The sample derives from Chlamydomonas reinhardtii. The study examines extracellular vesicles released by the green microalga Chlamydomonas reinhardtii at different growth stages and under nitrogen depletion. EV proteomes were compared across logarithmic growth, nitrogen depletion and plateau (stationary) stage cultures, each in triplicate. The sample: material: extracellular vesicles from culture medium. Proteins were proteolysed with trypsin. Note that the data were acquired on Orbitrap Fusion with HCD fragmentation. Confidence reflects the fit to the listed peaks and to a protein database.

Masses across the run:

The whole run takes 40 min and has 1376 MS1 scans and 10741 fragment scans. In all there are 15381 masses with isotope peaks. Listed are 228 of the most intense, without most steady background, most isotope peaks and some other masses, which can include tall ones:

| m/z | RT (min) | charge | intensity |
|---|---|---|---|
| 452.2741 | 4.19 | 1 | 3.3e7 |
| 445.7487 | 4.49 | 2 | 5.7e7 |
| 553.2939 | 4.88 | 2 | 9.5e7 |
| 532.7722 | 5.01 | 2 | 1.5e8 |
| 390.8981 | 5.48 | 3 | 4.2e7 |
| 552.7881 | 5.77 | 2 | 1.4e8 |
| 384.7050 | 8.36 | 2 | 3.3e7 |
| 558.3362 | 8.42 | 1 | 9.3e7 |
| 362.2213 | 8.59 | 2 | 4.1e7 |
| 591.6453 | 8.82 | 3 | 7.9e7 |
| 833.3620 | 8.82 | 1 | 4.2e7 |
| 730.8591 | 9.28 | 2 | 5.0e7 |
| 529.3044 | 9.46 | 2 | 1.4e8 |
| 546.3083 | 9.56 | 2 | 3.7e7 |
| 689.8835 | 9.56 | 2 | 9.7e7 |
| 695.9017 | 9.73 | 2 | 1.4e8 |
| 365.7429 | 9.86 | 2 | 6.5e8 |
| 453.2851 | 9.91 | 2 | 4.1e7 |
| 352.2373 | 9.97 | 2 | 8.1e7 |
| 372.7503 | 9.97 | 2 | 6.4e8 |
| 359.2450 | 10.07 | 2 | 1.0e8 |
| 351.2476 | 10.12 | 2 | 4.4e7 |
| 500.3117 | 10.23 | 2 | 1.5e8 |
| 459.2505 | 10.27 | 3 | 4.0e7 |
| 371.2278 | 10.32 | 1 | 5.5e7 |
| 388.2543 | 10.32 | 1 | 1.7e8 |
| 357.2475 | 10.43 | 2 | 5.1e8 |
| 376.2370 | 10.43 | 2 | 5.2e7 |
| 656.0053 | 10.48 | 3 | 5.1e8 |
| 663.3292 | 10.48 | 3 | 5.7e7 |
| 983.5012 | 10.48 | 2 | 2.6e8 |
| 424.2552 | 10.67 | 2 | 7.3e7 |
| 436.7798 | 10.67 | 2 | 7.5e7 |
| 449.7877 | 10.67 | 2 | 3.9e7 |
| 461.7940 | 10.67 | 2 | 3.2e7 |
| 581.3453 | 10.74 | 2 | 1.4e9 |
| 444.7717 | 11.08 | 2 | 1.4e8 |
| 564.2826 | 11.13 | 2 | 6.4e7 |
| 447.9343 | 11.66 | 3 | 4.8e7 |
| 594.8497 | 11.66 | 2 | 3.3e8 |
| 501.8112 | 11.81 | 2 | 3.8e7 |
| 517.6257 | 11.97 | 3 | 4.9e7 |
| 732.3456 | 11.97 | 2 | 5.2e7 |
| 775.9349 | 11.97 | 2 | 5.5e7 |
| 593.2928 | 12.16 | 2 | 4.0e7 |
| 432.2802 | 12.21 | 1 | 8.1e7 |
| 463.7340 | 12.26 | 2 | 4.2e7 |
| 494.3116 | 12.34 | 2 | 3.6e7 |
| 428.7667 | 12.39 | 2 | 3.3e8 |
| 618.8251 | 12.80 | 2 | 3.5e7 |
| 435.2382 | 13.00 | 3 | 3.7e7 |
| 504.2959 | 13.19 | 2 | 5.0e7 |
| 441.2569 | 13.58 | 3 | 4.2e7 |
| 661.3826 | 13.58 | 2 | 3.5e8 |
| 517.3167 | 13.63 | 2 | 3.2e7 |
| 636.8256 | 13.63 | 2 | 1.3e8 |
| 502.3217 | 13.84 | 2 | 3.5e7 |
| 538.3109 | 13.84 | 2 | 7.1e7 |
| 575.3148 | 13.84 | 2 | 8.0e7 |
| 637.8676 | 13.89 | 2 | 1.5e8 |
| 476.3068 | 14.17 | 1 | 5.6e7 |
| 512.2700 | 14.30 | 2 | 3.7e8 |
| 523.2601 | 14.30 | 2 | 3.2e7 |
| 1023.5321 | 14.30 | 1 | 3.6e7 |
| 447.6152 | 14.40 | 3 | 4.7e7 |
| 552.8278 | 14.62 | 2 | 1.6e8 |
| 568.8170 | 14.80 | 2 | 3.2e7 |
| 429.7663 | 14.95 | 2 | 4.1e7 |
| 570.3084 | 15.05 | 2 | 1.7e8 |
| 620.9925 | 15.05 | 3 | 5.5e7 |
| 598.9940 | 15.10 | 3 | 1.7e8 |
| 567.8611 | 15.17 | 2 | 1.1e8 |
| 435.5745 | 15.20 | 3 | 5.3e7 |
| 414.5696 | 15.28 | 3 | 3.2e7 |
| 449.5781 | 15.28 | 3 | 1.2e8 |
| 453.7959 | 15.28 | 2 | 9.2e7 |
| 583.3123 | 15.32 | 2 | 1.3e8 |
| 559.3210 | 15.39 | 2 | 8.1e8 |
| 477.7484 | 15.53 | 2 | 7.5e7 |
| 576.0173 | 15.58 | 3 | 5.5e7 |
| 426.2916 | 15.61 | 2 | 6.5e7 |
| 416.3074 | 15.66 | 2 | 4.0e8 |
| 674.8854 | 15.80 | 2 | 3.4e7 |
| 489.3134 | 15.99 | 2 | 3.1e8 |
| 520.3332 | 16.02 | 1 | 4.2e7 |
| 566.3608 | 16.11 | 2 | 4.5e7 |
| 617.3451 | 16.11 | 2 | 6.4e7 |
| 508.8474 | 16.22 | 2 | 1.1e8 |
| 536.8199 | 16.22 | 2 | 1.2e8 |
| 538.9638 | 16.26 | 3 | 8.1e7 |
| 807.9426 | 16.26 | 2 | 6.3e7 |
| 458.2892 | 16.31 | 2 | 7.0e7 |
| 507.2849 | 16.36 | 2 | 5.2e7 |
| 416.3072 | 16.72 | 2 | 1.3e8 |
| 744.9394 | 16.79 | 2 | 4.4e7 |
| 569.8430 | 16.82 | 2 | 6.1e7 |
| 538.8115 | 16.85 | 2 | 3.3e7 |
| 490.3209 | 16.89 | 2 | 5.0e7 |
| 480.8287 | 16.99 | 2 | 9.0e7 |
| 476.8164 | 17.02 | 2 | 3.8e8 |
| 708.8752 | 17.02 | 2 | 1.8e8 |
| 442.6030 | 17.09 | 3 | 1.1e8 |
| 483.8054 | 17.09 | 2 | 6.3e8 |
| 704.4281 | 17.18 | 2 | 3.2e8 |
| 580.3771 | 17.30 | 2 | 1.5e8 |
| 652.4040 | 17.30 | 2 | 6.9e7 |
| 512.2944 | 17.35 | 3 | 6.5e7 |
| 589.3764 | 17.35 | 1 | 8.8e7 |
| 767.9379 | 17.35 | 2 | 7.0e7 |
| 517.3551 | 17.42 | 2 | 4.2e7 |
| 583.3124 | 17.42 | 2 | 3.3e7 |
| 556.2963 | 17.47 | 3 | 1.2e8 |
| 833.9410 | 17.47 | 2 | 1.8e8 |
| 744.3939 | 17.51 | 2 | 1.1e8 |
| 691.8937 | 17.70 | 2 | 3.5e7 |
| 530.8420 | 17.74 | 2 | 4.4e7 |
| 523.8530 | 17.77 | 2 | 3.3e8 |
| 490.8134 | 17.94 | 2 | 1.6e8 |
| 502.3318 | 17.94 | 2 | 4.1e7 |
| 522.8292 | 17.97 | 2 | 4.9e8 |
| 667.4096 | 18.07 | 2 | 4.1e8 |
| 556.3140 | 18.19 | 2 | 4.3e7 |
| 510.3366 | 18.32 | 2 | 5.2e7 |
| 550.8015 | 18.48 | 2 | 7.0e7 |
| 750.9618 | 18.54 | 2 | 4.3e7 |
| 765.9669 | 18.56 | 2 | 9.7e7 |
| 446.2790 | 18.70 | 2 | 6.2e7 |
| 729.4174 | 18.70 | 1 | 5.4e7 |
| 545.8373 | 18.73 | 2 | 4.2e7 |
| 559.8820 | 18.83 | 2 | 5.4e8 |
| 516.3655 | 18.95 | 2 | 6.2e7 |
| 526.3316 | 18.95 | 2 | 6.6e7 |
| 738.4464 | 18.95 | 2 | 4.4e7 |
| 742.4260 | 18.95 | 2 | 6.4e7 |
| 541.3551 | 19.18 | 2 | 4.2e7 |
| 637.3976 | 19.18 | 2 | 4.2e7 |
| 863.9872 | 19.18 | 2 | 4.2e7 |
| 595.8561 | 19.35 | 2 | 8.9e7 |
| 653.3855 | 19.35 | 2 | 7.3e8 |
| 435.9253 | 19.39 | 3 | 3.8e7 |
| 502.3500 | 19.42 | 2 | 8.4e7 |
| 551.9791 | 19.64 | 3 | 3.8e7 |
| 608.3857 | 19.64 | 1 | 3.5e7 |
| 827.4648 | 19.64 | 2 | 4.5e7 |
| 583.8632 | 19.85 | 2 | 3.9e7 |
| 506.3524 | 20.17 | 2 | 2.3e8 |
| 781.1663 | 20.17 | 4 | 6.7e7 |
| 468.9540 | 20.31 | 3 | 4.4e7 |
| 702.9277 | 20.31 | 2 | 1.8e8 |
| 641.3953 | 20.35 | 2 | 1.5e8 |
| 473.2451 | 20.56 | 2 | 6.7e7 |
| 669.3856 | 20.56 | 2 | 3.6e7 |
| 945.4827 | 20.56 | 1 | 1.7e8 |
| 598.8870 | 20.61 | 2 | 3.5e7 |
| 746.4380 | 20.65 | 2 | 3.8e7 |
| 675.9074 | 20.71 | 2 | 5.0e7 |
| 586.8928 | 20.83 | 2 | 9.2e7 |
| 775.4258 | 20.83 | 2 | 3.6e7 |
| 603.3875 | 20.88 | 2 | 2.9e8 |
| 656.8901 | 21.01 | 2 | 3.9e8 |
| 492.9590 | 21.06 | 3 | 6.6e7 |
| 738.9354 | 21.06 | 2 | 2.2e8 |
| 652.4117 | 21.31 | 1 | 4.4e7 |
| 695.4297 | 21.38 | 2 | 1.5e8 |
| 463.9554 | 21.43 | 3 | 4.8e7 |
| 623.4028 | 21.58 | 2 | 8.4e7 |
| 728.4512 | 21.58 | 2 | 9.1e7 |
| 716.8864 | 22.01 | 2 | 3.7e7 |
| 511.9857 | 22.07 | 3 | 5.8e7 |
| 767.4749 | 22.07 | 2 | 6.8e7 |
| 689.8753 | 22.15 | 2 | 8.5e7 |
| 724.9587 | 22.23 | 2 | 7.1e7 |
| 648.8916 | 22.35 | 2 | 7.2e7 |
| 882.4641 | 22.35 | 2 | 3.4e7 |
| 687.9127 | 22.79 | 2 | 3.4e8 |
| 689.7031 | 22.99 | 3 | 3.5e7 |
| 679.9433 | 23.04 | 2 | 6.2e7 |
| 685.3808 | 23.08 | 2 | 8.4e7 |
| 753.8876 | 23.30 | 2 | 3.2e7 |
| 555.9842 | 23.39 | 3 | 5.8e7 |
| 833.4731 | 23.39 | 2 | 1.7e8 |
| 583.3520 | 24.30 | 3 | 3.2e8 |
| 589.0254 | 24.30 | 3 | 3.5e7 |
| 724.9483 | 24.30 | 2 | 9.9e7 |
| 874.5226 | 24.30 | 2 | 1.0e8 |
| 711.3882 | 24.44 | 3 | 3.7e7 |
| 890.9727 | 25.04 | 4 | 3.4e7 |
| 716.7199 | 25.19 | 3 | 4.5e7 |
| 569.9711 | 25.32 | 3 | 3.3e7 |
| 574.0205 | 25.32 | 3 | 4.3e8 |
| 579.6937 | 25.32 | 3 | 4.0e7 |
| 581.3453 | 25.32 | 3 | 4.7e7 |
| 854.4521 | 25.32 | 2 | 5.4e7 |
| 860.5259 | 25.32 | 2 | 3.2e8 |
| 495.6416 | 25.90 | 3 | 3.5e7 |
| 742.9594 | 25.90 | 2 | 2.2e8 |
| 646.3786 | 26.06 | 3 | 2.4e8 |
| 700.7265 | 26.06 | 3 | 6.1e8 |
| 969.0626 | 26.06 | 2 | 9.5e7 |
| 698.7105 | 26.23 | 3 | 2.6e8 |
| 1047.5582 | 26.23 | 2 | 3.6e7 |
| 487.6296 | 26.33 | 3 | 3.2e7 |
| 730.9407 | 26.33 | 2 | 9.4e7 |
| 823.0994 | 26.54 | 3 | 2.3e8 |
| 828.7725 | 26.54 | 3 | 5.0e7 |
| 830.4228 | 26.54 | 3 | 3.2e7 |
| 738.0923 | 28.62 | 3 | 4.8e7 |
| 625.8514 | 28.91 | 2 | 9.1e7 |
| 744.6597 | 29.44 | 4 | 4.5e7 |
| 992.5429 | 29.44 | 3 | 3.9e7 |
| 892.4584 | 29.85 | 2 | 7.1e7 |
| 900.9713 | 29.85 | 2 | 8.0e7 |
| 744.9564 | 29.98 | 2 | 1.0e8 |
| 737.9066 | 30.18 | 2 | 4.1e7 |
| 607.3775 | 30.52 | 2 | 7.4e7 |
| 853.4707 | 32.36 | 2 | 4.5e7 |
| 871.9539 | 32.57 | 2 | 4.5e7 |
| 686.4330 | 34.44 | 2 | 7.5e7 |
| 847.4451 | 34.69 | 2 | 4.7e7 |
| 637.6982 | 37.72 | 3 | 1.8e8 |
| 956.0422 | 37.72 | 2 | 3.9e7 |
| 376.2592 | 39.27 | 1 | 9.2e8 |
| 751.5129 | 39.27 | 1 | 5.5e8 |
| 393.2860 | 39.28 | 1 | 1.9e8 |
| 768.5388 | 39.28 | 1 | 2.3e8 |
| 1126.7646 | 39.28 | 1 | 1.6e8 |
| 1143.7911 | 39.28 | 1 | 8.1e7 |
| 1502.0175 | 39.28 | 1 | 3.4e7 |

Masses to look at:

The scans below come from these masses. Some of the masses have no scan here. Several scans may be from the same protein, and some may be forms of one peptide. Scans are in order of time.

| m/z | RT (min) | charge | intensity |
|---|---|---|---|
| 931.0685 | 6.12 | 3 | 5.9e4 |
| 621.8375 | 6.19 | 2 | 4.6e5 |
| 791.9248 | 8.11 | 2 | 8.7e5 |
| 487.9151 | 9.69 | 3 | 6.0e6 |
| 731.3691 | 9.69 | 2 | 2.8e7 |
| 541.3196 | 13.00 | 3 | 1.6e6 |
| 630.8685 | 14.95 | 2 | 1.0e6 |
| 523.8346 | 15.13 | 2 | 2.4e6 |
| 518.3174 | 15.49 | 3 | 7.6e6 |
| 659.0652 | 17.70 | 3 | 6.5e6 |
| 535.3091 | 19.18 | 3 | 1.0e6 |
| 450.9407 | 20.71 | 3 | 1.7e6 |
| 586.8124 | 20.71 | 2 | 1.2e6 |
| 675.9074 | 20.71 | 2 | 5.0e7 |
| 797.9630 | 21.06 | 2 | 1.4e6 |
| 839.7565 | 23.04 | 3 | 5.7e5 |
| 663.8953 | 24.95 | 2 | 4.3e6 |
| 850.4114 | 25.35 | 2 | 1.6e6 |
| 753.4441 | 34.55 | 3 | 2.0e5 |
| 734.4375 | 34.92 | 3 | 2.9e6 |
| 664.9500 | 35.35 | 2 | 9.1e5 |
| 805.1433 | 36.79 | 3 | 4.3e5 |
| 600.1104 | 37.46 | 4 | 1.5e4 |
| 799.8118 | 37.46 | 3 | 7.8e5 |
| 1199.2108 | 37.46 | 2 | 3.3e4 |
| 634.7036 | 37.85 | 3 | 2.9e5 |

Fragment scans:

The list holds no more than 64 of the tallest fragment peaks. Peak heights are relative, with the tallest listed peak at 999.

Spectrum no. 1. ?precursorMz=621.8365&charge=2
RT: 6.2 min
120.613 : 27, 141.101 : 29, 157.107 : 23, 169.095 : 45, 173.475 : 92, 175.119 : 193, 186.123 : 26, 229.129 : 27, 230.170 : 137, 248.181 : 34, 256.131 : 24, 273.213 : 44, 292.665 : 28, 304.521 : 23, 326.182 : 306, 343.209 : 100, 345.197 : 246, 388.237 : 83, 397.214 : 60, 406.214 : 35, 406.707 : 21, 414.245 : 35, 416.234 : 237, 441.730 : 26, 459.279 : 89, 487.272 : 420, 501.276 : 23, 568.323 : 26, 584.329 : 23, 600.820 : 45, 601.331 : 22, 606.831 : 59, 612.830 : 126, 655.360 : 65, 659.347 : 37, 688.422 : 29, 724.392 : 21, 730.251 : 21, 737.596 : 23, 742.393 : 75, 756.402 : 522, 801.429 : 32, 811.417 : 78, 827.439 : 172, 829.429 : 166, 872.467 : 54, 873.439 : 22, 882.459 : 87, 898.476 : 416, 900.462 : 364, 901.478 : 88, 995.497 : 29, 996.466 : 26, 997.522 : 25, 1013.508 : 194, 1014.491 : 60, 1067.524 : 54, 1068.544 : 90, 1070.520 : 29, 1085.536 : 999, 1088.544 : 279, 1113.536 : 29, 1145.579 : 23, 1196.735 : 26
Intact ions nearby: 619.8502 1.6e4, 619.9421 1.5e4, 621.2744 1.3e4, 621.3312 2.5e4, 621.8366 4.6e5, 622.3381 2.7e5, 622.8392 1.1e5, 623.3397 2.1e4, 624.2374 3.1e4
Interpreted peaks: 175.119 = y1 +R; 343.209 = y3 +PA; 414.245 = y4 +A; 501.276 = y5 +S; 659.347 = y7 +AS; 756.402 = y8 +P; 827.439 = y9 +A; 898.476 = y10 +A; 345.197 = b1 +(tmt)-D; 416.234 = b2 +A; 487.272 = b3 +A; 584.329 = b4 +P; 655.360 = b5 +A; 742.393 = b6 +S; 829.429 = b7 +S; 900.462 = b8 +A; 997.522 = b9 +P; 1068.544 = b10 +A; 157.107 = y1-18; 229.129 = y2-17; 326.182 = y3-17; 811.417 = b7-18; 882.459 = b8-18; 388.237 = a2; 459.279 = a3; 801.429 = a7; 872.467 = a8; 612.830 = precursor-18^2; 256.131 = PAS internal; 230.170 = intact tag
Rank 1: (tmt)-DAAPASSAPAR
How sure: 0.99
Source protein: Uncharacterized protein (CHLRE_10g436550v5, A0A2K3DA85)

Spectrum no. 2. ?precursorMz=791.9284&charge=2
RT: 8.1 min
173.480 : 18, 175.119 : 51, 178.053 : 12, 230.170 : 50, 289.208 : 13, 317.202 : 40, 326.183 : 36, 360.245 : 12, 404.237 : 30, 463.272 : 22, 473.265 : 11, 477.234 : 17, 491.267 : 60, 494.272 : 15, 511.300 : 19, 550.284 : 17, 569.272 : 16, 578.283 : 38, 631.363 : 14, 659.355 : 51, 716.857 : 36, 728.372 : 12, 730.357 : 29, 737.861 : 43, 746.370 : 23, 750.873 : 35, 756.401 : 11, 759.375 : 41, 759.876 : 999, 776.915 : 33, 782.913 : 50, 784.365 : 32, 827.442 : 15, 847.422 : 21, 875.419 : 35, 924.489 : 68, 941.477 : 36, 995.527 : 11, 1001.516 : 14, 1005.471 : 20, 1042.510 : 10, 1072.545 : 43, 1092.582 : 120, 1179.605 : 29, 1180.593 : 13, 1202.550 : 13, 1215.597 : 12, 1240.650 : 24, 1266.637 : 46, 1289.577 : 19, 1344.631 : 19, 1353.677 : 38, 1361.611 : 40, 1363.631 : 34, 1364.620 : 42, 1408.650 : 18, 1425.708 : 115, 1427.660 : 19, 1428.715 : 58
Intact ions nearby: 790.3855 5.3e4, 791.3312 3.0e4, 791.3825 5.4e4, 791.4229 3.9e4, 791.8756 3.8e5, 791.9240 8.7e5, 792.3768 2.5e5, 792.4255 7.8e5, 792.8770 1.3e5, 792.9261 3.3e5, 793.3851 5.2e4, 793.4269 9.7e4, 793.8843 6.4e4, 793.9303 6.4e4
Interpreted peaks: 175.119 = y1 +R; 511.300 = y5; 924.489 = y10; 995.527 = y11 +A; 1092.582 = y12 +P; 1179.605 = y13 +S; 1266.637 = y14 +S; 317.202 = b1 +(tmt)-S; 404.237 = b2 +S; 491.267 = b3 +S; 659.355 = b5 +PA; 756.401 = b6 +P; 827.442 = b7 +A; 1001.516 = b9 +SS; 1072.545 = b10 +A; 1240.650 = b12 +PA; 326.183 = y3-17; 494.272 = y5-17; 473.265 = b3-18; 289.208 = a1; 463.272 = a3; 631.363 = a5; 782.913 = precursor-18^2; 230.170 = intact tag
Rank 1: (tmt)-SSSPAPASSAPAPAR
How sure: 0.90
Source protein: Uncharacterized protein (CHLRE_10g436550v5, A0A2K3DA85)

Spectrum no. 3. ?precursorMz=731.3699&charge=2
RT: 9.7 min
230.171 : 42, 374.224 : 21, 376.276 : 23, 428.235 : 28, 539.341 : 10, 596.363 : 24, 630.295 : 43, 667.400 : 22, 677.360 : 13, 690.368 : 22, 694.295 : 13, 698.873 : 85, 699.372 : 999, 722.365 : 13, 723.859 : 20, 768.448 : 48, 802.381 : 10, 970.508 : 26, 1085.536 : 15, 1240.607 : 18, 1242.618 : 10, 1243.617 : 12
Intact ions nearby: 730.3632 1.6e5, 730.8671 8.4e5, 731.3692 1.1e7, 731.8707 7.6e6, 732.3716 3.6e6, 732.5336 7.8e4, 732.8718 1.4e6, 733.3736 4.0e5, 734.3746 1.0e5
Interpreted peaks: 376.276 = y1 +K(tmt); 539.341 = y2 +Y; 596.363 = y3 +G; 667.400 = y4 +A; 768.448 = y5 +T; 970.508 = y7 +SD; 1085.536 = y8 +D; 694.295 = b4; 428.235 = b2-64; 630.295 = b4-64; 802.381 = b6-64; 699.372 = precursor-64^2; 722.365 = precursor-18^2; 230.171 = intact tag
Rank 1: (tmt)-M(ox)DSDTAGYK(tmt)
How sure: 0.90
Source protein: Elongation factor Tu, chloroplastic (CHLRE_12g498600v5, A0A2K3D3E1)

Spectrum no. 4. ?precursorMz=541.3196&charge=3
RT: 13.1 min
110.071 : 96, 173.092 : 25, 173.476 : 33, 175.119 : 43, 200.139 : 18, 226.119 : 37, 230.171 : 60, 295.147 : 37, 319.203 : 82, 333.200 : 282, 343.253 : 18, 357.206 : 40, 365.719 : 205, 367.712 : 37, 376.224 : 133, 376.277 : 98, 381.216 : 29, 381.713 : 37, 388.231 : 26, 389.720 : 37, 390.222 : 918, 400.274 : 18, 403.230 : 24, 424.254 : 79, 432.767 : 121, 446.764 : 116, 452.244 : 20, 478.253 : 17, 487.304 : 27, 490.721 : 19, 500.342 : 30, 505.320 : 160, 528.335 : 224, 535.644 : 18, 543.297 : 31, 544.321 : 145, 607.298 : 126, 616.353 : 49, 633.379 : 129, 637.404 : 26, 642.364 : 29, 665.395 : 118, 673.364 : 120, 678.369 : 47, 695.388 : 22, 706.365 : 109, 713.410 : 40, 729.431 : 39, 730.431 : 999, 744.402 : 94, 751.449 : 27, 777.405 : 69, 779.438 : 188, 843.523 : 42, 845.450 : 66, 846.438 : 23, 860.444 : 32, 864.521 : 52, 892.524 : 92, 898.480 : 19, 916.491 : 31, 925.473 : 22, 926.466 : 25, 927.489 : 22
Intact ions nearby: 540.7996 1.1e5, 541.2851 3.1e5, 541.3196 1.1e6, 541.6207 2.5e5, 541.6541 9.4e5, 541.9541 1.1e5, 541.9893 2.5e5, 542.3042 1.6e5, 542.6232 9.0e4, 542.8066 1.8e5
Interpreted peaks: 376.277 = y1 +K(tmt); 505.320 = y2 +E; 633.379 = y3 +Q; 730.431 = y4 +P; 365.719 = y4^2; 843.523 = y5 +I; 343.253 = b1 +(tmt)-L; 400.274 = b2 +G; 528.335 = b3 +Q; 665.395 = b4 +H; 333.200 = b4^2; 779.438 = b5 +N; 390.222 = b5^2; 892.524 = b6 +I; 446.764 = b6^2; 487.304 = y2-18; 616.353 = y3-17; 713.410 = y4-17; 357.206 = y4-17^2; 381.216 = b5-18^2; 381.713 = b5-17^2; 500.342 = a3; 637.404 = a4; 864.521 = a6; 535.644 = precursor-17^3; 226.119 = PQ internal; 110.071 = Imm-H; 230.171 = intact tag
Rank 1: (tmt)-LGQHNIPQEK(tmt)
How sure: 0.99
Source protein: Sulfatase N-terminal domain-containing protein (CHLRE_04g226050v5, A0A2K3DUM3)

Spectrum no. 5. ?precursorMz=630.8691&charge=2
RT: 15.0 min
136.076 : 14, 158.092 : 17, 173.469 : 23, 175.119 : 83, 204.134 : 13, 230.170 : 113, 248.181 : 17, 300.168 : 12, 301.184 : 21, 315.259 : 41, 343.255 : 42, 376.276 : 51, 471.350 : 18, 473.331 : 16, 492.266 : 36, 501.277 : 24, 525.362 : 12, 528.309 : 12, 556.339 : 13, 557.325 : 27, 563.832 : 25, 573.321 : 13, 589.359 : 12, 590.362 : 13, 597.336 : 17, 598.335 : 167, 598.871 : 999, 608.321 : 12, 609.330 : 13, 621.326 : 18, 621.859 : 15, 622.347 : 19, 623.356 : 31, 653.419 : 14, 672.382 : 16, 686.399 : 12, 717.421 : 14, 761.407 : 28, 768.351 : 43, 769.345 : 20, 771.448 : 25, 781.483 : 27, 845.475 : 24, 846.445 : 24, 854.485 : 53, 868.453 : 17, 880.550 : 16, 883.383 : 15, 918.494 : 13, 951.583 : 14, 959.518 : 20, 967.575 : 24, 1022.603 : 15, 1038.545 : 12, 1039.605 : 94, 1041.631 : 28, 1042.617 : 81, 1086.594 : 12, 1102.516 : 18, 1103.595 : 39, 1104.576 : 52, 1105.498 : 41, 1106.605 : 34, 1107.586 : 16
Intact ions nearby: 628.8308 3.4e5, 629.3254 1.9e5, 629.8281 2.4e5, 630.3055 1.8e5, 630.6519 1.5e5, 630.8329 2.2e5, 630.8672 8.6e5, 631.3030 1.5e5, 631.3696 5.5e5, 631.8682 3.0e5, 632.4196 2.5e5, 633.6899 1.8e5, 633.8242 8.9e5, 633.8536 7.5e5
Interpreted peaks: 175.119 = y1 +R; 672.382 = y6; 771.448 = y7 +V; 918.494 = y8 +M(ox); 343.255 = b1 +(tmt)-L; 589.359 = b3 +M(ox)V; 717.421 = b4 +Q; 845.475 = b5 +Q; 158.092 = y1-17; 300.168 = y3-17; 854.485 = y8-64; 525.362 = b3-64; 653.419 = b4-64; 781.483 = b5-64; 880.550 = b6-64; 951.583 = b7-64; 315.259 = a1; 598.871 = precursor-64^2; 621.859 = precursor-18^2; 230.170 = intact tag
Rank 1: (tmt)-LM(ox)VQQVAAR
How sure: 0.90
Source protein: Pherophorin domain-containing protein (CHLRE_08g364751v5, A0A2K3DGR9)

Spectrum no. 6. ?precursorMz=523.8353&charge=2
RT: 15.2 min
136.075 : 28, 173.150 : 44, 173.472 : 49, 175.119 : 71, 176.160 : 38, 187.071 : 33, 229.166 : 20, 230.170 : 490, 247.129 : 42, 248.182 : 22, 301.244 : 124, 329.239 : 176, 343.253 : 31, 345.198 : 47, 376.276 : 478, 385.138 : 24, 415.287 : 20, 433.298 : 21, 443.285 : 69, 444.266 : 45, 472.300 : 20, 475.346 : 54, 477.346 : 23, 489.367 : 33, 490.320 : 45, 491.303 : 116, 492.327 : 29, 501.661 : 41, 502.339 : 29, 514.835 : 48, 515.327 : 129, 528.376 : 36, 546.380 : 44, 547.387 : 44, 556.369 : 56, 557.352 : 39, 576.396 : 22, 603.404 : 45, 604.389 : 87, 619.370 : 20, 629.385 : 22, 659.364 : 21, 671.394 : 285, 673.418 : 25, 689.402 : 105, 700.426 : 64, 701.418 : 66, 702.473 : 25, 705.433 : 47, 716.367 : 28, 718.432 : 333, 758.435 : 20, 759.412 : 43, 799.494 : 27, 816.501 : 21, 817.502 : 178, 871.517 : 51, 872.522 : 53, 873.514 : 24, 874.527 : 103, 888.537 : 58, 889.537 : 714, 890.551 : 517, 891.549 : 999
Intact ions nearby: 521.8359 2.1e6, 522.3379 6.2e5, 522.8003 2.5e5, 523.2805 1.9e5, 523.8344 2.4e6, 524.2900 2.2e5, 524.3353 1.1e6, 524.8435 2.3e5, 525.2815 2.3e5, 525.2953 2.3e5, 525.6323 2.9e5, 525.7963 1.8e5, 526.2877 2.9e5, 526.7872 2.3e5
Interpreted peaks: none made
Rank 1: not identified

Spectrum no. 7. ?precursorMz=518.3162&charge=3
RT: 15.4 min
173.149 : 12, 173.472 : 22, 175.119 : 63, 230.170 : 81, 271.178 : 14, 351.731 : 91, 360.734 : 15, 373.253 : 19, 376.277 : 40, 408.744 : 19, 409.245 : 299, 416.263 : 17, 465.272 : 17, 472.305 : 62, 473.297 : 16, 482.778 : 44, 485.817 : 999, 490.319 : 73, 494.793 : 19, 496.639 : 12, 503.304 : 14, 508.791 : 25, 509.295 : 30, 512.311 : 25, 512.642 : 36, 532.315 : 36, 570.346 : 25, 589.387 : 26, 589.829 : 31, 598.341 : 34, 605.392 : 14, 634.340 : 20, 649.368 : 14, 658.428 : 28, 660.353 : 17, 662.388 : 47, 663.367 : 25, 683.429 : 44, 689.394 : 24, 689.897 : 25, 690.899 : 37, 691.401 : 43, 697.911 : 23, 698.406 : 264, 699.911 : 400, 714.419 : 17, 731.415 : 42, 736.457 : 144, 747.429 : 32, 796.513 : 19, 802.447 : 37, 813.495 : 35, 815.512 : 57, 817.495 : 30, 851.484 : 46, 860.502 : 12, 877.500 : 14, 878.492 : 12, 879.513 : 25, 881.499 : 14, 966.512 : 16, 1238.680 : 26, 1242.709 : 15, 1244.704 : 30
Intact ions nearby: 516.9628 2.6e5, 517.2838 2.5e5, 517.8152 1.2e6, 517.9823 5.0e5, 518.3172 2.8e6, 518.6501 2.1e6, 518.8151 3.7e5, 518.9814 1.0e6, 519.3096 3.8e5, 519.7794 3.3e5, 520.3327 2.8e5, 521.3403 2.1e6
Interpreted peaks: 376.277 = y1 +K(tmt); 490.319 = y2 +N; 589.387 = y3 +V; 736.457 = y4 +F; 851.484 = y5 +D; 966.512 = y6 +D; 351.731 = b2^2 +(tmt)-K(tmt)D; 409.245 = b3^2 +D; 482.778 = b4^2 +F; 532.315 = b5^2 +V; 473.297 = y2-17; 512.311 = precursor-18^3; 512.642 = precursor-17^3; 230.170 = intact tag
Rank 1: (tmt)-K(tmt)DDFVNK(tmt)
How sure: 0.99
Source protein: Elongation factor Tu, chloroplastic (CHLRE_12g498600v5, A0A2K3D3E1)

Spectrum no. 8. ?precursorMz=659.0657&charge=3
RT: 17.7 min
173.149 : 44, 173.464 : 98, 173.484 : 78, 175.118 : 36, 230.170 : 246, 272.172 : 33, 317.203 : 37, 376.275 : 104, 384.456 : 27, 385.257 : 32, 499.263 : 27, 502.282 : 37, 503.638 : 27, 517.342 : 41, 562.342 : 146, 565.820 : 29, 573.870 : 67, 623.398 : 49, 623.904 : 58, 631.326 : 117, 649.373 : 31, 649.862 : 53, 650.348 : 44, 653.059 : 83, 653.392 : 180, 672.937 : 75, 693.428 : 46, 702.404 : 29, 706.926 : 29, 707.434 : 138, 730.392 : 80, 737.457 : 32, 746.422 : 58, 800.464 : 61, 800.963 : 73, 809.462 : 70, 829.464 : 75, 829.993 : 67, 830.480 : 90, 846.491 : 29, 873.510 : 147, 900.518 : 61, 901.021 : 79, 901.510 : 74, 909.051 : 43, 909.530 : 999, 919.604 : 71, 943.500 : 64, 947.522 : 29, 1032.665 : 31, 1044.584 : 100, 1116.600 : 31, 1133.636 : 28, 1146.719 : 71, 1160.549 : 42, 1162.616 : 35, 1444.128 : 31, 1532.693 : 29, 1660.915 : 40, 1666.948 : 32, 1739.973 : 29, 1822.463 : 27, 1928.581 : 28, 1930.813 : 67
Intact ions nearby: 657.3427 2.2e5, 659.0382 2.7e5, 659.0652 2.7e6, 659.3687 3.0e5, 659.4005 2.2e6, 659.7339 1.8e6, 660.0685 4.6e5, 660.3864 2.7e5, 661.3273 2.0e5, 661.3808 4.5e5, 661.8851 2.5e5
Interpreted peaks: 376.275 = y1 +K(tmt); 562.342 = y3 +GE; 919.604 = y4 +K(tmt); 1032.665 = y5 +L; 1146.719 = y6 +N; 573.870 = y6^2; 623.398 = y7^2 +V; 672.937 = y8^2 +V; 737.457 = y9^2 +E; 829.993 = y11^2 +GQ; 317.203 = b1 +(tmt)-S; 502.282 = b3 +GQ; 631.326 = b4 +E; 730.392 = b5 +V; 829.464 = b6 +V; 943.500 = b7 +N; 707.434 = b9^2 +LK(tmt); 800.464 = b11^2 +GE; 702.404 = a5; 653.059 = precursor-18^3; 653.392 = precursor-17^3; 230.170 = intact tag; 623.904 = y7^2 M+1; 800.963 = b11^2 M+1
Rank 1: (tmt)-SGQEVVNLK(tmt)GEK(tmt)
How sure: 0.99
Source protein: Elongation factor Tu, chloroplastic (CHLRE_12g498600v5, A0A2K3D3E1)

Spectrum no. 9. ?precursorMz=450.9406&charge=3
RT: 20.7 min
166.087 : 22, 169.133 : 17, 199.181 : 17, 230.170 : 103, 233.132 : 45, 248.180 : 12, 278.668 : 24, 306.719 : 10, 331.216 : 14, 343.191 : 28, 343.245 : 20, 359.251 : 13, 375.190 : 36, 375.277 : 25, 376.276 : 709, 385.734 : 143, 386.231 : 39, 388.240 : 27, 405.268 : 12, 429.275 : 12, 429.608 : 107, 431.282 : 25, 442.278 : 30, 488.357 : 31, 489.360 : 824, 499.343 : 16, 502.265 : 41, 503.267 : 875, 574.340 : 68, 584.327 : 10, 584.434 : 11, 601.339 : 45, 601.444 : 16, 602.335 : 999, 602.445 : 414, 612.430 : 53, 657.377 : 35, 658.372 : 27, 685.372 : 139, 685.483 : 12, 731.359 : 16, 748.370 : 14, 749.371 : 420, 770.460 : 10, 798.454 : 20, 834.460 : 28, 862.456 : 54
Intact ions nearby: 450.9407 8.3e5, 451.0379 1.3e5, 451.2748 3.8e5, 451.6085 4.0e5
Interpreted peaks: 376.276 = y1 +K(tmt); 489.360 = y2 +L; 602.445 = y3 +I; 331.216 = b1 +(tmt)-T; 388.240 = b2 +G; 503.267 = b3 +D; 602.335 = b4 +V; 749.371 = b5 +M(ox); 862.456 = b6 +I; 359.251 = y1-17; 584.434 = y3-18; 685.483 = y4-64; 584.327 = b4-18; 685.372 = b5-64; 731.359 = b5-18; 798.454 = b6-64; 574.340 = a4; 834.460 = a6; 429.608 = precursor-64^3; 230.170 = intact tag
Rank 1: (tmt)-TGDVM(ox)ILK(tmt)
How sure: 0.99
Source protein: Elongation factor Tu, chloroplastic (CHLRE_12g498600v5, A0A2K3D3E1)

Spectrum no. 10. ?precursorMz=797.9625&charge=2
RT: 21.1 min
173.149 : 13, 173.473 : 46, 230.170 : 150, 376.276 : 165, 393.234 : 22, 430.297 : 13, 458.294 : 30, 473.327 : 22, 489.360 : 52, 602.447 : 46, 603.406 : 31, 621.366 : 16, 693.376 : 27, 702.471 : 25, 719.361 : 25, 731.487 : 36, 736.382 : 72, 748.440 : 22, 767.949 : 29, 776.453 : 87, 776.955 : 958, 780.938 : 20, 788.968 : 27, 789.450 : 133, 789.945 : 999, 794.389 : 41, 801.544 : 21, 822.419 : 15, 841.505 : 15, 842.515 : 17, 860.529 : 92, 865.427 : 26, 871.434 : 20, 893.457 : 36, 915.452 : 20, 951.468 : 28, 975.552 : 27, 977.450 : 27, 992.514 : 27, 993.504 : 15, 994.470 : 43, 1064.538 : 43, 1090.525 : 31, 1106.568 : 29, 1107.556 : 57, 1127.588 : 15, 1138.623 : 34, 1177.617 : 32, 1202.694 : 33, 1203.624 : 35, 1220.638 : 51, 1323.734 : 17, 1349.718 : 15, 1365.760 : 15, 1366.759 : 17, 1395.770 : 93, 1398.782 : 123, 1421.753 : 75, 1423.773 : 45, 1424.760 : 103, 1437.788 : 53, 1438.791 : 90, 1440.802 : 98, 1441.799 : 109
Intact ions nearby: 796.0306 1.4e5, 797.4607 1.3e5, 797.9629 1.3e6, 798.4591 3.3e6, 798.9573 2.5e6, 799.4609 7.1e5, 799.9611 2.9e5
Interpreted peaks: 376.276 = y1 +K(tmt); 489.360 = y2 +L; 603.406 = y3 +N; 702.471 = y4 +V; 801.544 = y5 +V; 1202.694 = y9; 393.234 = b1 +(tmt)-Y; 794.389 = b5; 893.457 = b6 +V; 1106.568 = b8 +VN; 789.450 = precursor-17^2; 230.170 = intact tag
Rank 1: (tmt)-YSGQEVVNLK(tmt)
How sure: 0.85
Source protein: Elongation factor Tu, chloroplastic (CHLRE_12g498600v5, A0A2K3D3E1)

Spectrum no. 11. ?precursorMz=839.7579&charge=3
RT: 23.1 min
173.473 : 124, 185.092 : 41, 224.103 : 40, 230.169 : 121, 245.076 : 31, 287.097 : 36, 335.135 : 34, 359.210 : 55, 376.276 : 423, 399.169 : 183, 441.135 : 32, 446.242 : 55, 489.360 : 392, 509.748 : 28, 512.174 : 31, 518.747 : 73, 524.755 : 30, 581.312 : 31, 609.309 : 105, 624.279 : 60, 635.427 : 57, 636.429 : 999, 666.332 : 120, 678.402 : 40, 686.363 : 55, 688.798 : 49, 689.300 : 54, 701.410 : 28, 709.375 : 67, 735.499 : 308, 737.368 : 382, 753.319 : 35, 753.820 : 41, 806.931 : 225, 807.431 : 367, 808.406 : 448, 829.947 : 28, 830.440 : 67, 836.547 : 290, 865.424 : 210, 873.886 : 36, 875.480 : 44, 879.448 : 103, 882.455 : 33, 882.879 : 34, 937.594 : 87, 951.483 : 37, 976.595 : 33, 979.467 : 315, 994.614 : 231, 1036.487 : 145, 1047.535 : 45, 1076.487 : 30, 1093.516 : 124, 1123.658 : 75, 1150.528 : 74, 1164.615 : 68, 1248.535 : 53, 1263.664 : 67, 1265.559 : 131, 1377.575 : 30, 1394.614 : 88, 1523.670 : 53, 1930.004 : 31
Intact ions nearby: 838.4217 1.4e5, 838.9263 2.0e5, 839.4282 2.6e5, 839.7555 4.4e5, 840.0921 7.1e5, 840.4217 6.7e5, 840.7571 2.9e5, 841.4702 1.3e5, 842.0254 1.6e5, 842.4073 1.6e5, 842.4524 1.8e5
Interpreted peaks: 376.276 = y1 +K(tmt); 489.360 = y2 +I; 636.429 = y3 +F; 735.499 = y4 +V; 836.547 = y5 +T; 937.594 = y6 +T; 994.614 = y7 +G; 1123.658 = y8 +E; 359.210 = b1 +(tmt)-E; 446.242 = b2 +S; 609.309 = b3 +Y; 666.332 = b4 +G; 737.368 = b5 +A; 808.406 = b6 +A; 865.424 = b7 +G; 979.467 = b8 +N; 1036.487 = b9 +G; 1093.516 = b10 +G; 1150.528 = b11 +G; 1265.559 = b12 +D; 1394.614 = b13 +E; 976.595 = y7-18; 1076.487 = b10-17; 1248.535 = b12-17; 1377.575 = b13-17; 581.312 = a3; 709.375 = a5; 245.076 = DE internal; 287.097 = GGGD internal; 230.169 = intact tag
Rank 1: (tmt)-ESYGAAGNGGGDEEGTTVFIK(tmt)
How sure: 0.99
Source protein: RRM domain-containing protein (CHLRE_06g275100v5, A0A2K3DNK6)

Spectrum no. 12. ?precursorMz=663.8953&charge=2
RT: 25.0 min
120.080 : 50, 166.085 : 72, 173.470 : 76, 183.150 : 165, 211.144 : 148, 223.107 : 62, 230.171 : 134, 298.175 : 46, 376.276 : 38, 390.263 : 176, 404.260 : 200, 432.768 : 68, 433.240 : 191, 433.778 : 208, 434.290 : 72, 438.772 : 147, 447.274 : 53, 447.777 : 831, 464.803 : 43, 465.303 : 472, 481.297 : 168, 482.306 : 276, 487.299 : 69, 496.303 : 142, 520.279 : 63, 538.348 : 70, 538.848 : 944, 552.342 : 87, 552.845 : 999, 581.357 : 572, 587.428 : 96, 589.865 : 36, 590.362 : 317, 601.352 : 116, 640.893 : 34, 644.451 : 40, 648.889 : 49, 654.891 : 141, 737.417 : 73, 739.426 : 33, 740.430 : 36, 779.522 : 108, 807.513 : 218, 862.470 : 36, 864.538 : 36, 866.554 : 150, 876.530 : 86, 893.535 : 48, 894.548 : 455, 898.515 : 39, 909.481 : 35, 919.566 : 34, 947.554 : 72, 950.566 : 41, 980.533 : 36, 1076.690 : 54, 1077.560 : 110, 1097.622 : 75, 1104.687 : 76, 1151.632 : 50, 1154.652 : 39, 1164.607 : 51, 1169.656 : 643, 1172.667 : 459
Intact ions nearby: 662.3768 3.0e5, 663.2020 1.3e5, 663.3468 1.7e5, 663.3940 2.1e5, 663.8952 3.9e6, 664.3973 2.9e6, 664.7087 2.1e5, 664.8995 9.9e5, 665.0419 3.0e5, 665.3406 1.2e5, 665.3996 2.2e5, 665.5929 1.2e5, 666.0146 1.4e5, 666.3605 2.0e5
Interpreted peaks: 166.085 = y1 +F; 223.107 = y2 +G; 433.240 = y4 +PI; 520.279 = y5 +S; 587.428 = b1 +(tmt)-K(tmt); 644.451 = b2 +G; 807.513 = b3 +Y; 894.548 = b4 +S; 447.777 = b4^2; 496.303 = b5^2 +P; 1104.687 = b6 +I; 552.845 = b6^2; 581.357 = b7^2 +G; 876.530 = b4-18; 438.772 = b4-18^2; 487.299 = b5-18^2; 779.522 = a3; 866.554 = a4; 1076.690 = a6; 654.891 = precursor-18^2; 183.150 = PI-28 internal; 211.144 = PI internal; 298.175 = SPI internal; 120.080 = Imm-F; 230.171 = intact tag
Rank 1: (tmt)-K(tmt)GYSPIGF
How sure: 0.99
Source protein: Elongation factor Tu, chloroplastic (CHLRE_12g498600v5, A0A2K3D3E1)

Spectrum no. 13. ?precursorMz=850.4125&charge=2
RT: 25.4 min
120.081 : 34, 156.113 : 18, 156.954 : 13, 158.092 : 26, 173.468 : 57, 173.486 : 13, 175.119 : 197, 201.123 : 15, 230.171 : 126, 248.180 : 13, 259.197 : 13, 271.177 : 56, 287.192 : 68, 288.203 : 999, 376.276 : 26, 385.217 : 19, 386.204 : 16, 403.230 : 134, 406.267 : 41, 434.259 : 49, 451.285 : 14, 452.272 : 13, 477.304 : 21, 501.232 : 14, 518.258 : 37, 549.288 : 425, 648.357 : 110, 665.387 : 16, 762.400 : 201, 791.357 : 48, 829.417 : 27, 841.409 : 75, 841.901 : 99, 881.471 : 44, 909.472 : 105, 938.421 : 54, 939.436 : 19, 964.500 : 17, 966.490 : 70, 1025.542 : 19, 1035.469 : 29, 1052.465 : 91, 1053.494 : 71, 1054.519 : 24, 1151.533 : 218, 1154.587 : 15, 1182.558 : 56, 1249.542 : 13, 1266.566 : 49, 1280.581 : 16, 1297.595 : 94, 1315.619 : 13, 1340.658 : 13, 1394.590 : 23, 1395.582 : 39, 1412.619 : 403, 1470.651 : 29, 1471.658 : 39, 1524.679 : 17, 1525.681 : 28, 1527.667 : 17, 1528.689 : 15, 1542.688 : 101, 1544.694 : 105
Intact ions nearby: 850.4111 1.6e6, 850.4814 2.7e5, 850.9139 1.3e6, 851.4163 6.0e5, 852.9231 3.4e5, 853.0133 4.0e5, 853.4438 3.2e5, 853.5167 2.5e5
Interpreted peaks: 175.119 = y1 +R; 288.203 = y2 +I; 403.230 = y3 +D; 518.258 = y4 +D; 791.357 = y7 +GSE; 938.421 = y8 +F; 1052.465 = y9 +N; 1151.533 = y10 +V; 1266.566 = y11 +D; 287.192 = b1 +(tmt)-G; 434.259 = b2 +F; 549.288 = b3 +D; 648.357 = b4 +V; 762.400 = b5 +N; 909.472 = b6 +F; 966.490 = b7 +G; 1182.558 = b9 +SE; 1297.595 = b10 +D; 1412.619 = b11 +D; 158.092 = y1-17; 271.177 = y2-17; 385.217 = y3-18; 386.204 = y3-17; 501.232 = y4-17; 1249.542 = y11-17; 1395.582 = b11-17; 259.197 = a1; 406.267 = a2; 881.471 = a6; 841.409 = precursor-18^2; 841.901 = precursor-17^2; 120.081 = Imm-F; 230.171 = intact tag
Rank 1: (tmt)-GFDVNFGSEDDIR
How sure: 0.99
Source protein: RRM domain-containing protein (CHLRE_06g275100v5, A0A2K3DNK6)

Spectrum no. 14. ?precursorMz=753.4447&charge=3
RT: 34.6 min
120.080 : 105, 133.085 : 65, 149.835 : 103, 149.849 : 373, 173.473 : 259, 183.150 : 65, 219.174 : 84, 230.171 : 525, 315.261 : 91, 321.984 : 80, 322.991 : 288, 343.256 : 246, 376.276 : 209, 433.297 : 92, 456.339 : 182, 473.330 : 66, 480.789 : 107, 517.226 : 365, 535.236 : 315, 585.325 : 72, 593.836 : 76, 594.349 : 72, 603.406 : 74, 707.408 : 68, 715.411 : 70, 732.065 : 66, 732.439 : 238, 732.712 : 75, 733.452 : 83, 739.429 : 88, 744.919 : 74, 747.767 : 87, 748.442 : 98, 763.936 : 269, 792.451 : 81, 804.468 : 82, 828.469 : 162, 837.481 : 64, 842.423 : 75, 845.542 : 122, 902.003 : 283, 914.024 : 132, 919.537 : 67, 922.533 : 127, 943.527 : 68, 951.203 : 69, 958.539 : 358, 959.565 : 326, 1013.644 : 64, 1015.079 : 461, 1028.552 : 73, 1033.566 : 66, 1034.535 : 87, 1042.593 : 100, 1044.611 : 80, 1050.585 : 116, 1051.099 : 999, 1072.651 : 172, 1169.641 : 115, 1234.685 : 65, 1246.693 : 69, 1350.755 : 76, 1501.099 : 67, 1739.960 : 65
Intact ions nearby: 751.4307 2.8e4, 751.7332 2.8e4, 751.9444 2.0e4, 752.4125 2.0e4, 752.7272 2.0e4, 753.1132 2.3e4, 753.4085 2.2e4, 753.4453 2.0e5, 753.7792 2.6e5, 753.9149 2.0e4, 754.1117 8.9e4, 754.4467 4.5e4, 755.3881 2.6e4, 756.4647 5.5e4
Interpreted peaks: 376.276 = y1 +K(tmt); 804.468 = y4 +ELE(cam); 480.789 = y5^2 +R; 593.836 = y7^2 +PE; 707.408 = y10^2 +GGI; 763.936 = y11^2 +L; 828.469 = y12^2 +E; 902.003 = y13^2 +F; 958.539 = y14^2 +L; 343.256 = b1 +(tmt)-L; 456.339 = b2 +L; 603.406 = b3 +F; 732.439 = b4 +E; 845.542 = b5 +L; 959.565 = b7 +GG; 1072.651 = b8 +I; 792.451 = b12^2; 943.527 = y5-17; 1169.641 = y7-17; 585.325 = y7-17^2; 315.261 = a1; 747.767 = precursor-17^3; 120.080 = Imm-F; 230.171 = intact tag
Rank 1: (tmt)-LLFELGGIPERELE(cam)K(tmt)
How sure: 0.60
Alternatives: (tmt)-LLFELGGIPERE(cam)LEK(tmt) (0.10)
Localization is not certain.
Source protein: Elongation factor Tu, chloroplastic (CHLRE_12g498600v5, A0A2K3D3E1), if the peptide is right

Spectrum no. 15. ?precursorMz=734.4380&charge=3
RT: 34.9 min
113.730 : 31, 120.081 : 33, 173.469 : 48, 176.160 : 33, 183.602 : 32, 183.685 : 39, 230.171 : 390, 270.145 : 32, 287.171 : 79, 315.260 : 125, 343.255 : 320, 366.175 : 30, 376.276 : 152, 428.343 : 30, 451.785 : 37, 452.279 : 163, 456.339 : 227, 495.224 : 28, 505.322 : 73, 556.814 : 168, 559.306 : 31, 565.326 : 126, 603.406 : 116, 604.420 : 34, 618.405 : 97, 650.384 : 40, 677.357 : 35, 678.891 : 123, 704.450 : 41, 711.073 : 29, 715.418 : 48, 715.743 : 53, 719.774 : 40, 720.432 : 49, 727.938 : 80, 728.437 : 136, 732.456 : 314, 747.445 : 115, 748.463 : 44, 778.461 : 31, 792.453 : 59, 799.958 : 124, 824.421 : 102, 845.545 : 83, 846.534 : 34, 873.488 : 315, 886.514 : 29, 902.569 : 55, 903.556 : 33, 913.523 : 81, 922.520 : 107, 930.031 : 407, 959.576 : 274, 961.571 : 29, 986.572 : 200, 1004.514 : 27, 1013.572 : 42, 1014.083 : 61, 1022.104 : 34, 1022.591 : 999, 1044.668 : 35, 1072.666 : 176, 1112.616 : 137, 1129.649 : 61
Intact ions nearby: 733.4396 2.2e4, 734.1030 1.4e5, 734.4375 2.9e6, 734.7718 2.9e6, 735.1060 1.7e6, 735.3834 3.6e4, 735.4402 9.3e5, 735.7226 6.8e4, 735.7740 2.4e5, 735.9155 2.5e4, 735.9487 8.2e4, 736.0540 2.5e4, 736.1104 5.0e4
Interpreted peaks: 376.276 = y1 +K(tmt); 505.322 = y2 +E; 618.405 = y3 +L; 747.445 = y4 +E; 903.556 = y5 +R; 452.279 = y5^2; 1129.649 = y7 +PE; 565.326 = y7^2; 650.384 = y9^2 +GI; 678.891 = y10^2 +G; 799.958 = y12^2 +EL; 873.488 = y13^2 +F; 930.031 = y14^2 +L; 343.255 = b1 +(tmt)-L; 456.339 = b2 +L; 603.406 = b3 +F; 732.456 = b4 +E; 845.545 = b5 +L; 902.569 = b6 +G; 959.576 = b7 +G; 1072.666 = b8 +I; 727.938 = b11^2 +PER; 792.453 = b12^2 +E; 913.523 = b14^2 +LE; 886.514 = y5-17; 1112.616 = y7-17; 556.814 = y7-17^2; 315.260 = a1; 428.343 = a2; 1044.668 = a8; 728.437 = precursor-18^3; 120.081 = Imm-F; 230.171 = intact tag
Rank 1: (tmt)-LLFELGGIPERELEK(tmt)
How sure: 0.99
Source protein: Elongation factor Tu, chloroplastic (CHLRE_12g498600v5, A0A2K3D3E1)

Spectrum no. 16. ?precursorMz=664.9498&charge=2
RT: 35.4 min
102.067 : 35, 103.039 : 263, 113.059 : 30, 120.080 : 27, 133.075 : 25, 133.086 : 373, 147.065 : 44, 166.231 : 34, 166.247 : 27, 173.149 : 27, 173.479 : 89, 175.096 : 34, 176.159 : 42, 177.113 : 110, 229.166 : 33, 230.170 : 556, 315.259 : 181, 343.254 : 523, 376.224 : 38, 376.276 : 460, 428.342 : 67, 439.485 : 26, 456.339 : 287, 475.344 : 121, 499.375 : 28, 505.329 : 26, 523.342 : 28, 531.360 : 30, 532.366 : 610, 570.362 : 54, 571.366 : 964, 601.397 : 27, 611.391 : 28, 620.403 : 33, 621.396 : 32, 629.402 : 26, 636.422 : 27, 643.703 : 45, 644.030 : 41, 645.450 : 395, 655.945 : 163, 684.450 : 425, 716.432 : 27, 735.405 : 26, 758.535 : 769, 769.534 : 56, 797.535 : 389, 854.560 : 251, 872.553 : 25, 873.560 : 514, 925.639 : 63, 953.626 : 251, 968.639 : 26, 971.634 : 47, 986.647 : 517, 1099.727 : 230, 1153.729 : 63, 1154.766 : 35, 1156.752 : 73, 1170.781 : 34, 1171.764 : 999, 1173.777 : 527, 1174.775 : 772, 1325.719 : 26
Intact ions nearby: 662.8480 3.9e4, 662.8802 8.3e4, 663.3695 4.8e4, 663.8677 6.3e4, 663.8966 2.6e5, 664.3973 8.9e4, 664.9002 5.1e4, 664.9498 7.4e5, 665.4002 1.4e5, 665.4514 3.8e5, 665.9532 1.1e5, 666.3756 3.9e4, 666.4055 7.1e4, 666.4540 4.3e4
Interpreted peaks: 376.276 = y1 +K(tmt); 475.344 = y2 +V; 532.366 = y3 +G; 645.450 = y4 +L; 758.535 = y5 +L; 873.560 = y6 +N(deam); 986.647 = y7 +I; 343.254 = b1 +(tmt)-L; 456.339 = b2 +I; 571.366 = b3 +N(deam); 684.450 = b4 +L; 797.535 = b5 +L; 854.560 = b6 +G; 953.626 = b7 +V; 315.259 = a1; 428.342 = a2; 655.945 = precursor-18^2; 230.170 = intact tag
Rank 1: (tmt)-LIN(deam)LLGVK(tmt)
How sure: 0.99
Source protein: Elongation factor Tu, chloroplastic (CHLRE_12g498600v5, A0A2K3D3E1)

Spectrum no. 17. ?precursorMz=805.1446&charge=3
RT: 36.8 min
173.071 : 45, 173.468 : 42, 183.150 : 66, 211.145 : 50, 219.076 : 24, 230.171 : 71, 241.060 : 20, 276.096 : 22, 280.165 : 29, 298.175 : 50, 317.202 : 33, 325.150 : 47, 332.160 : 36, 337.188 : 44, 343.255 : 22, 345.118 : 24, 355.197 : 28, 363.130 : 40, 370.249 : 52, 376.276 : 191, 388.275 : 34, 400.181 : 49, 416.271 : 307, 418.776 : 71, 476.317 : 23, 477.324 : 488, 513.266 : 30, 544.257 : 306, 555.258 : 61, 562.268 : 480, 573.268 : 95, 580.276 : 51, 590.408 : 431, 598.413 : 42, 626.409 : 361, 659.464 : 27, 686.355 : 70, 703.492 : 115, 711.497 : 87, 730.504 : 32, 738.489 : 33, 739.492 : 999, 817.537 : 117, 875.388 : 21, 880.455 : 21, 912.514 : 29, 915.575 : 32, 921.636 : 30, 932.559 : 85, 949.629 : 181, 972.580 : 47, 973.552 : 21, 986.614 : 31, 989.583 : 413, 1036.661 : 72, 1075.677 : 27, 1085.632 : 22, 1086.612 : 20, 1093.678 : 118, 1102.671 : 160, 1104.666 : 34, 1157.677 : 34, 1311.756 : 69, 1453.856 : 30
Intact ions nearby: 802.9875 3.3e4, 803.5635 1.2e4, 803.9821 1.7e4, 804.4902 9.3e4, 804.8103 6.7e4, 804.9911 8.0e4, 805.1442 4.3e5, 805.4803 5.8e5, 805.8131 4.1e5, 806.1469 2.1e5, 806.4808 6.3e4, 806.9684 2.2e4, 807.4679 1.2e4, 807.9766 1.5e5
Interpreted peaks: 376.276 = y1 +K(tmt); 477.324 = y2 +T; 590.408 = y3 +I; 703.492 = y4 +L; 817.537 = y5 +N; 932.559 = y6 +D; 989.583 = y7 +G; 1102.671 = y8 +L; 317.202 = b1 +(tmt)-S; 416.271 = b2 +V; 626.409 = b4 +PI; 739.492 = b5 +L; 949.629 = b7 +PI; 1036.661 = b8 +S; 1093.678 = b9 +G; 1311.756 = b10 +W(diox); 1085.632 = y8-17; 1075.677 = b9-18; 388.275 = a2; 598.413 = a4; 711.497 = a5; 921.636 = a7; 183.150 = PI-28 internal; 211.145 = PI internal; 276.096 = GW(diox) internal; 280.165 = PIS-18 internal; 298.175 = PIS internal; 332.160 = W(diox)L internal; 345.118 = SGW(diox)-18 internal; 355.197 = PISG internal; 363.130 = SGW(diox) internal; 400.181 = LGDN internal; 573.268 = PISGW(diox) internal; 686.355 = PISGW(diox)L internal; 230.171 = intact tag
Rank 1: (tmt)-SVPILPISGW(diox)LGDNLITK(tmt)
How sure: 0.90
Source protein: Elongation factor Tu, chloroplastic (CHLRE_12g498600v5, A0A2K3D3E1)

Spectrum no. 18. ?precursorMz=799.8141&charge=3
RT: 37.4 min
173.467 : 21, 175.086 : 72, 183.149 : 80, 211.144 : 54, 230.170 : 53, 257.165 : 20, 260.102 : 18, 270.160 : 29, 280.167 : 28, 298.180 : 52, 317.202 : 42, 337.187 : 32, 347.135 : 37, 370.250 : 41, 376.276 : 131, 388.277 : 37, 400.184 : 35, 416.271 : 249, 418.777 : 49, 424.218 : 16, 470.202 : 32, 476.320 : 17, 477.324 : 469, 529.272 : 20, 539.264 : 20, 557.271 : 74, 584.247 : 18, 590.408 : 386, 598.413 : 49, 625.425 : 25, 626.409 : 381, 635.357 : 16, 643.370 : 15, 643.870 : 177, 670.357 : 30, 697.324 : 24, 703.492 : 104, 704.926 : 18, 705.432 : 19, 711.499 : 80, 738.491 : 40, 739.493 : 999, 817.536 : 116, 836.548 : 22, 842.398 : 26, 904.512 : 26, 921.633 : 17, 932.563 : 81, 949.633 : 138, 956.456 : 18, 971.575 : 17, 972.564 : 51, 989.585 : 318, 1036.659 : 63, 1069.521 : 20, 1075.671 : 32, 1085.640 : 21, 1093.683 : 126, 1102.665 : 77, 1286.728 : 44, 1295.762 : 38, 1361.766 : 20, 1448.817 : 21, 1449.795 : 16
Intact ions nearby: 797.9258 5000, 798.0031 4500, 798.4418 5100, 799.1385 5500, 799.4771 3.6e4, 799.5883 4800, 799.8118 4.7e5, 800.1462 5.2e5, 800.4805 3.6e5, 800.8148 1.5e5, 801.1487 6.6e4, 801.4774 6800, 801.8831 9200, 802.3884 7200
Compared with scan 17, this peptide measures about 15.99 Da lighter. The peaks in common include that scan's y1, y2, y3, y4, y5, y6, y7 and y8. Moved by the same mass: that scan's b10 to 1295.762.
Interpreted peaks: 376.276 = y1 +K(tmt); 477.324 = y2 +T; 590.408 = y3 +I; 703.492 = y4 +L; 817.536 = y5 +N; 932.563 = y6 +D; 989.585 = y7 +G; 1102.665 = y8 +L; 1361.766 = y10 +GW(ox); 317.202 = b1 +(tmt)-S; 416.271 = b2 +V; 626.409 = b4 +PI; 739.493 = b5 +L; 836.548 = b6 +P; 949.633 = b7 +I; 1036.659 = b8 +S; 1093.683 = b9 +G; 1295.762 = b10 +W(ox); 971.575 = y7-18; 972.564 = y7-17; 1085.640 = y8-17; 1286.728 = y9-18; 643.870 = y9-18^2; 1075.671 = b9-18; 388.277 = a2; 598.413 = a4; 711.499 = a5; 921.633 = a7; 183.149 = PI-28 internal; 211.144 = PI internal; 260.102 = GW(ox) internal; 347.135 = SGW(ox) internal; 400.184 = LGDN internal; 557.271 = PISGW(ox) internal; 670.357 = PISGW(ox)L internal; 230.170 = intact tag
Rank 1: (tmt)-SVPILPISGW(ox)LGDNLITK(tmt)
How sure: 0.90
Source protein: Elongation factor Tu, chloroplastic (CHLRE_12g498600v5, A0A2K3D3E1)

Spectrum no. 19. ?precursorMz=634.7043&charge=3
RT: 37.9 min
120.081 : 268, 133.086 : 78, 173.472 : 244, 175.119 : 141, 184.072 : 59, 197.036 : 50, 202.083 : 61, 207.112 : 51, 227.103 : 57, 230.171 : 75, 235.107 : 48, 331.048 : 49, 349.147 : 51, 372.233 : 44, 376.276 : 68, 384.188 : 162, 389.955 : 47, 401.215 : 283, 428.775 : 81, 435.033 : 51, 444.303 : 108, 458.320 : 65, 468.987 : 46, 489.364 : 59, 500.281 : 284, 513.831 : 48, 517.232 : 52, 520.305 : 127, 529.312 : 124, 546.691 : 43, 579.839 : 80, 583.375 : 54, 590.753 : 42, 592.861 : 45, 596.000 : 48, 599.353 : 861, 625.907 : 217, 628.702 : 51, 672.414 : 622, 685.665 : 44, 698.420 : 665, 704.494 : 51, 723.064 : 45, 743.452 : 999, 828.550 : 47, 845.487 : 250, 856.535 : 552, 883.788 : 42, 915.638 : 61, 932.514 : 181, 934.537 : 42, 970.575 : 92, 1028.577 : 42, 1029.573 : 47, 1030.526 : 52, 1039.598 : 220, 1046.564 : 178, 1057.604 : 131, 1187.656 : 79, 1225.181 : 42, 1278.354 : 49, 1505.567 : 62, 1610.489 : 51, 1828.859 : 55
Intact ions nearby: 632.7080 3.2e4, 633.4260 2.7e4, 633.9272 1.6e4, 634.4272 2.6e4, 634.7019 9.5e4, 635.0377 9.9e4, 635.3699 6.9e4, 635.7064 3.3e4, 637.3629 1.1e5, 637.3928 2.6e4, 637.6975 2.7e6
Interpreted peaks: 175.119 = y1 +R; 401.215 = y3 +PE; 500.281 = y4 +V; 599.353 = y5 +V; 698.420 = y6 +V; 845.487 = y7 +F; 932.514 = y8 +S; 1046.564 = y9 +N; 444.303 = b2 +(tmt)-TL; 672.414 = b4 +LD; 743.452 = b5 +A; 856.535 = b6 +L; 970.575 = b7 +N; 1057.604 = b8 +S; 384.188 = y3-17; 1039.598 = b8-18; 1187.656 = b9-17; 628.702 = precursor-18^3; 184.072 = NS-18 internal; 202.083 = NS internal; 207.112 = SF-28 internal; 227.103 = PE internal; 235.107 = SF internal; 120.081 = Imm-F; 230.171 = intact tag
Rank 1: (tmt)-TLLDALNSFVVVPER
How sure: 0.99
Source protein: Elongation factor Tu, chloroplastic (CHLRE_12g498600v5, A0A2K3D3E1)

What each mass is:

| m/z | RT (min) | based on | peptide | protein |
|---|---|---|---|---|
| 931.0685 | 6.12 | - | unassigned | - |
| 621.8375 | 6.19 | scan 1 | (tmt)-DAAPASSAPAR | Uncharacterized protein (A0A2K3DA85) |
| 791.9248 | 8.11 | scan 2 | (tmt)-SSSPAPASSAPAPAR | Uncharacterized protein (A0A2K3DA85) |
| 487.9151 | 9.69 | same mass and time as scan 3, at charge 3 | (tmt)-M(ox)DSDTAGYK(tmt) | Elongation factor Tu, chloroplastic (A0A2K3D3E1) |
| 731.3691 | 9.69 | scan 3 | (tmt)-M(ox)DSDTAGYK(tmt) | Elongation factor Tu, chloroplastic (A0A2K3D3E1) |
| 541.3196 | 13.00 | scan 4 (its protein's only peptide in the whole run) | (tmt)-LGQHNIPQEK(tmt) | Sulfatase N-terminal domain-containing protein (A0A2K3DUM3) (rests on one peptide) |
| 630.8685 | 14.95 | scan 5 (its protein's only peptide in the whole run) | (tmt)-LM(ox)VQQVAAR | Pherophorin domain-containing protein (A0A2K3DGR9) (rests on one peptide) |
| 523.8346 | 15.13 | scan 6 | unassigned | - |
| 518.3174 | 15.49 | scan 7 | (tmt)-K(tmt)DDFVNK(tmt) | Elongation factor Tu, chloroplastic (A0A2K3D3E1) |
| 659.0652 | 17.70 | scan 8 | (tmt)-SGQEVVNLK(tmt)GEK(tmt) | Elongation factor Tu, chloroplastic (A0A2K3D3E1) |
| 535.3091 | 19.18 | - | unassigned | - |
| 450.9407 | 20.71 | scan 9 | (tmt)-TGDVM(ox)ILK(tmt) | Elongation factor Tu, chloroplastic (A0A2K3D3E1) |
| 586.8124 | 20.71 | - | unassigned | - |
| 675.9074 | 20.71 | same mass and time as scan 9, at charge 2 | (tmt)-TGDVM(ox)ILK(tmt) | Elongation factor Tu, chloroplastic (A0A2K3D3E1) |
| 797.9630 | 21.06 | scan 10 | (tmt)-YSGQEVVNLK(tmt) | Elongation factor Tu, chloroplastic (A0A2K3D3E1) |
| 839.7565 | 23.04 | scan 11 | (tmt)-ESYGAAGNGGGDEEGTTVFIK(tmt) | RRM domain-containing protein (A0A2K3DNK6) |
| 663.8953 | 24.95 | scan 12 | (tmt)-K(tmt)GYSPIGF | Elongation factor Tu, chloroplastic (A0A2K3D3E1) |
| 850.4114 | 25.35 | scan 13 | (tmt)-GFDVNFGSEDDIR | RRM domain-containing protein (A0A2K3DNK6) |
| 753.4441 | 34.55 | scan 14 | (tmt)-LLFELGGIPERELE(cam)K(tmt) (uncertain) | Elongation factor Tu, chloroplastic (A0A2K3D3E1), if the peptide is right |
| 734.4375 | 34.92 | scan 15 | (tmt)-LLFELGGIPERELEK(tmt) | Elongation factor Tu, chloroplastic (A0A2K3D3E1) |
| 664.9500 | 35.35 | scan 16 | (tmt)-LIN(deam)LLGVK(tmt) | Elongation factor Tu, chloroplastic (A0A2K3D3E1) |
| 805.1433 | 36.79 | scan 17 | (tmt)-SVPILPISGW(diox)LGDNLITK(tmt) | Elongation factor Tu, chloroplastic (A0A2K3D3E1) |
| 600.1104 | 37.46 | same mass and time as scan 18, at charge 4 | (tmt)-SVPILPISGW(ox)LGDNLITK(tmt) | Elongation factor Tu, chloroplastic (A0A2K3D3E1) |
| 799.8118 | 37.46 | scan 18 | (tmt)-SVPILPISGW(ox)LGDNLITK(tmt) | Elongation factor Tu, chloroplastic (A0A2K3D3E1) |
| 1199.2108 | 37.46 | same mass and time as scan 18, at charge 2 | (tmt)-SVPILPISGW(ox)LGDNLITK(tmt) | Elongation factor Tu, chloroplastic (A0A2K3D3E1) |
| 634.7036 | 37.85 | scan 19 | (tmt)-TLLDALNSFVVVPER | Elongation factor Tu, chloroplastic (A0A2K3D3E1) |

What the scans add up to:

- Scans 1 and 2: 2 peptides of Uncharacterized protein (CHLRE_10g436550v5, A0A2K3DA85). These scans cover residues 96-106 and 135-149 of its 317 residues.
- Scans 3, 7, 8, 9, 10, 12, 15, 16, 17, 18 and 19: 10 peptides of Elongation factor Tu, chloroplastic (CHLRE_12g498600v5, A0A2K3D3E1). These scans cover residues 66-80, 185-192, 201-209, 230-254, 261-273, 278-292, 380-387 and 413-420 of its 502 residues. Scan 14 may belong here too.
- Scans 11 and 13: 2 peptides of RRM domain-containing protein (CHLRE_06g275100v5, A0A2K3DNK6). These scans cover residues 329-362 of its 519 residues.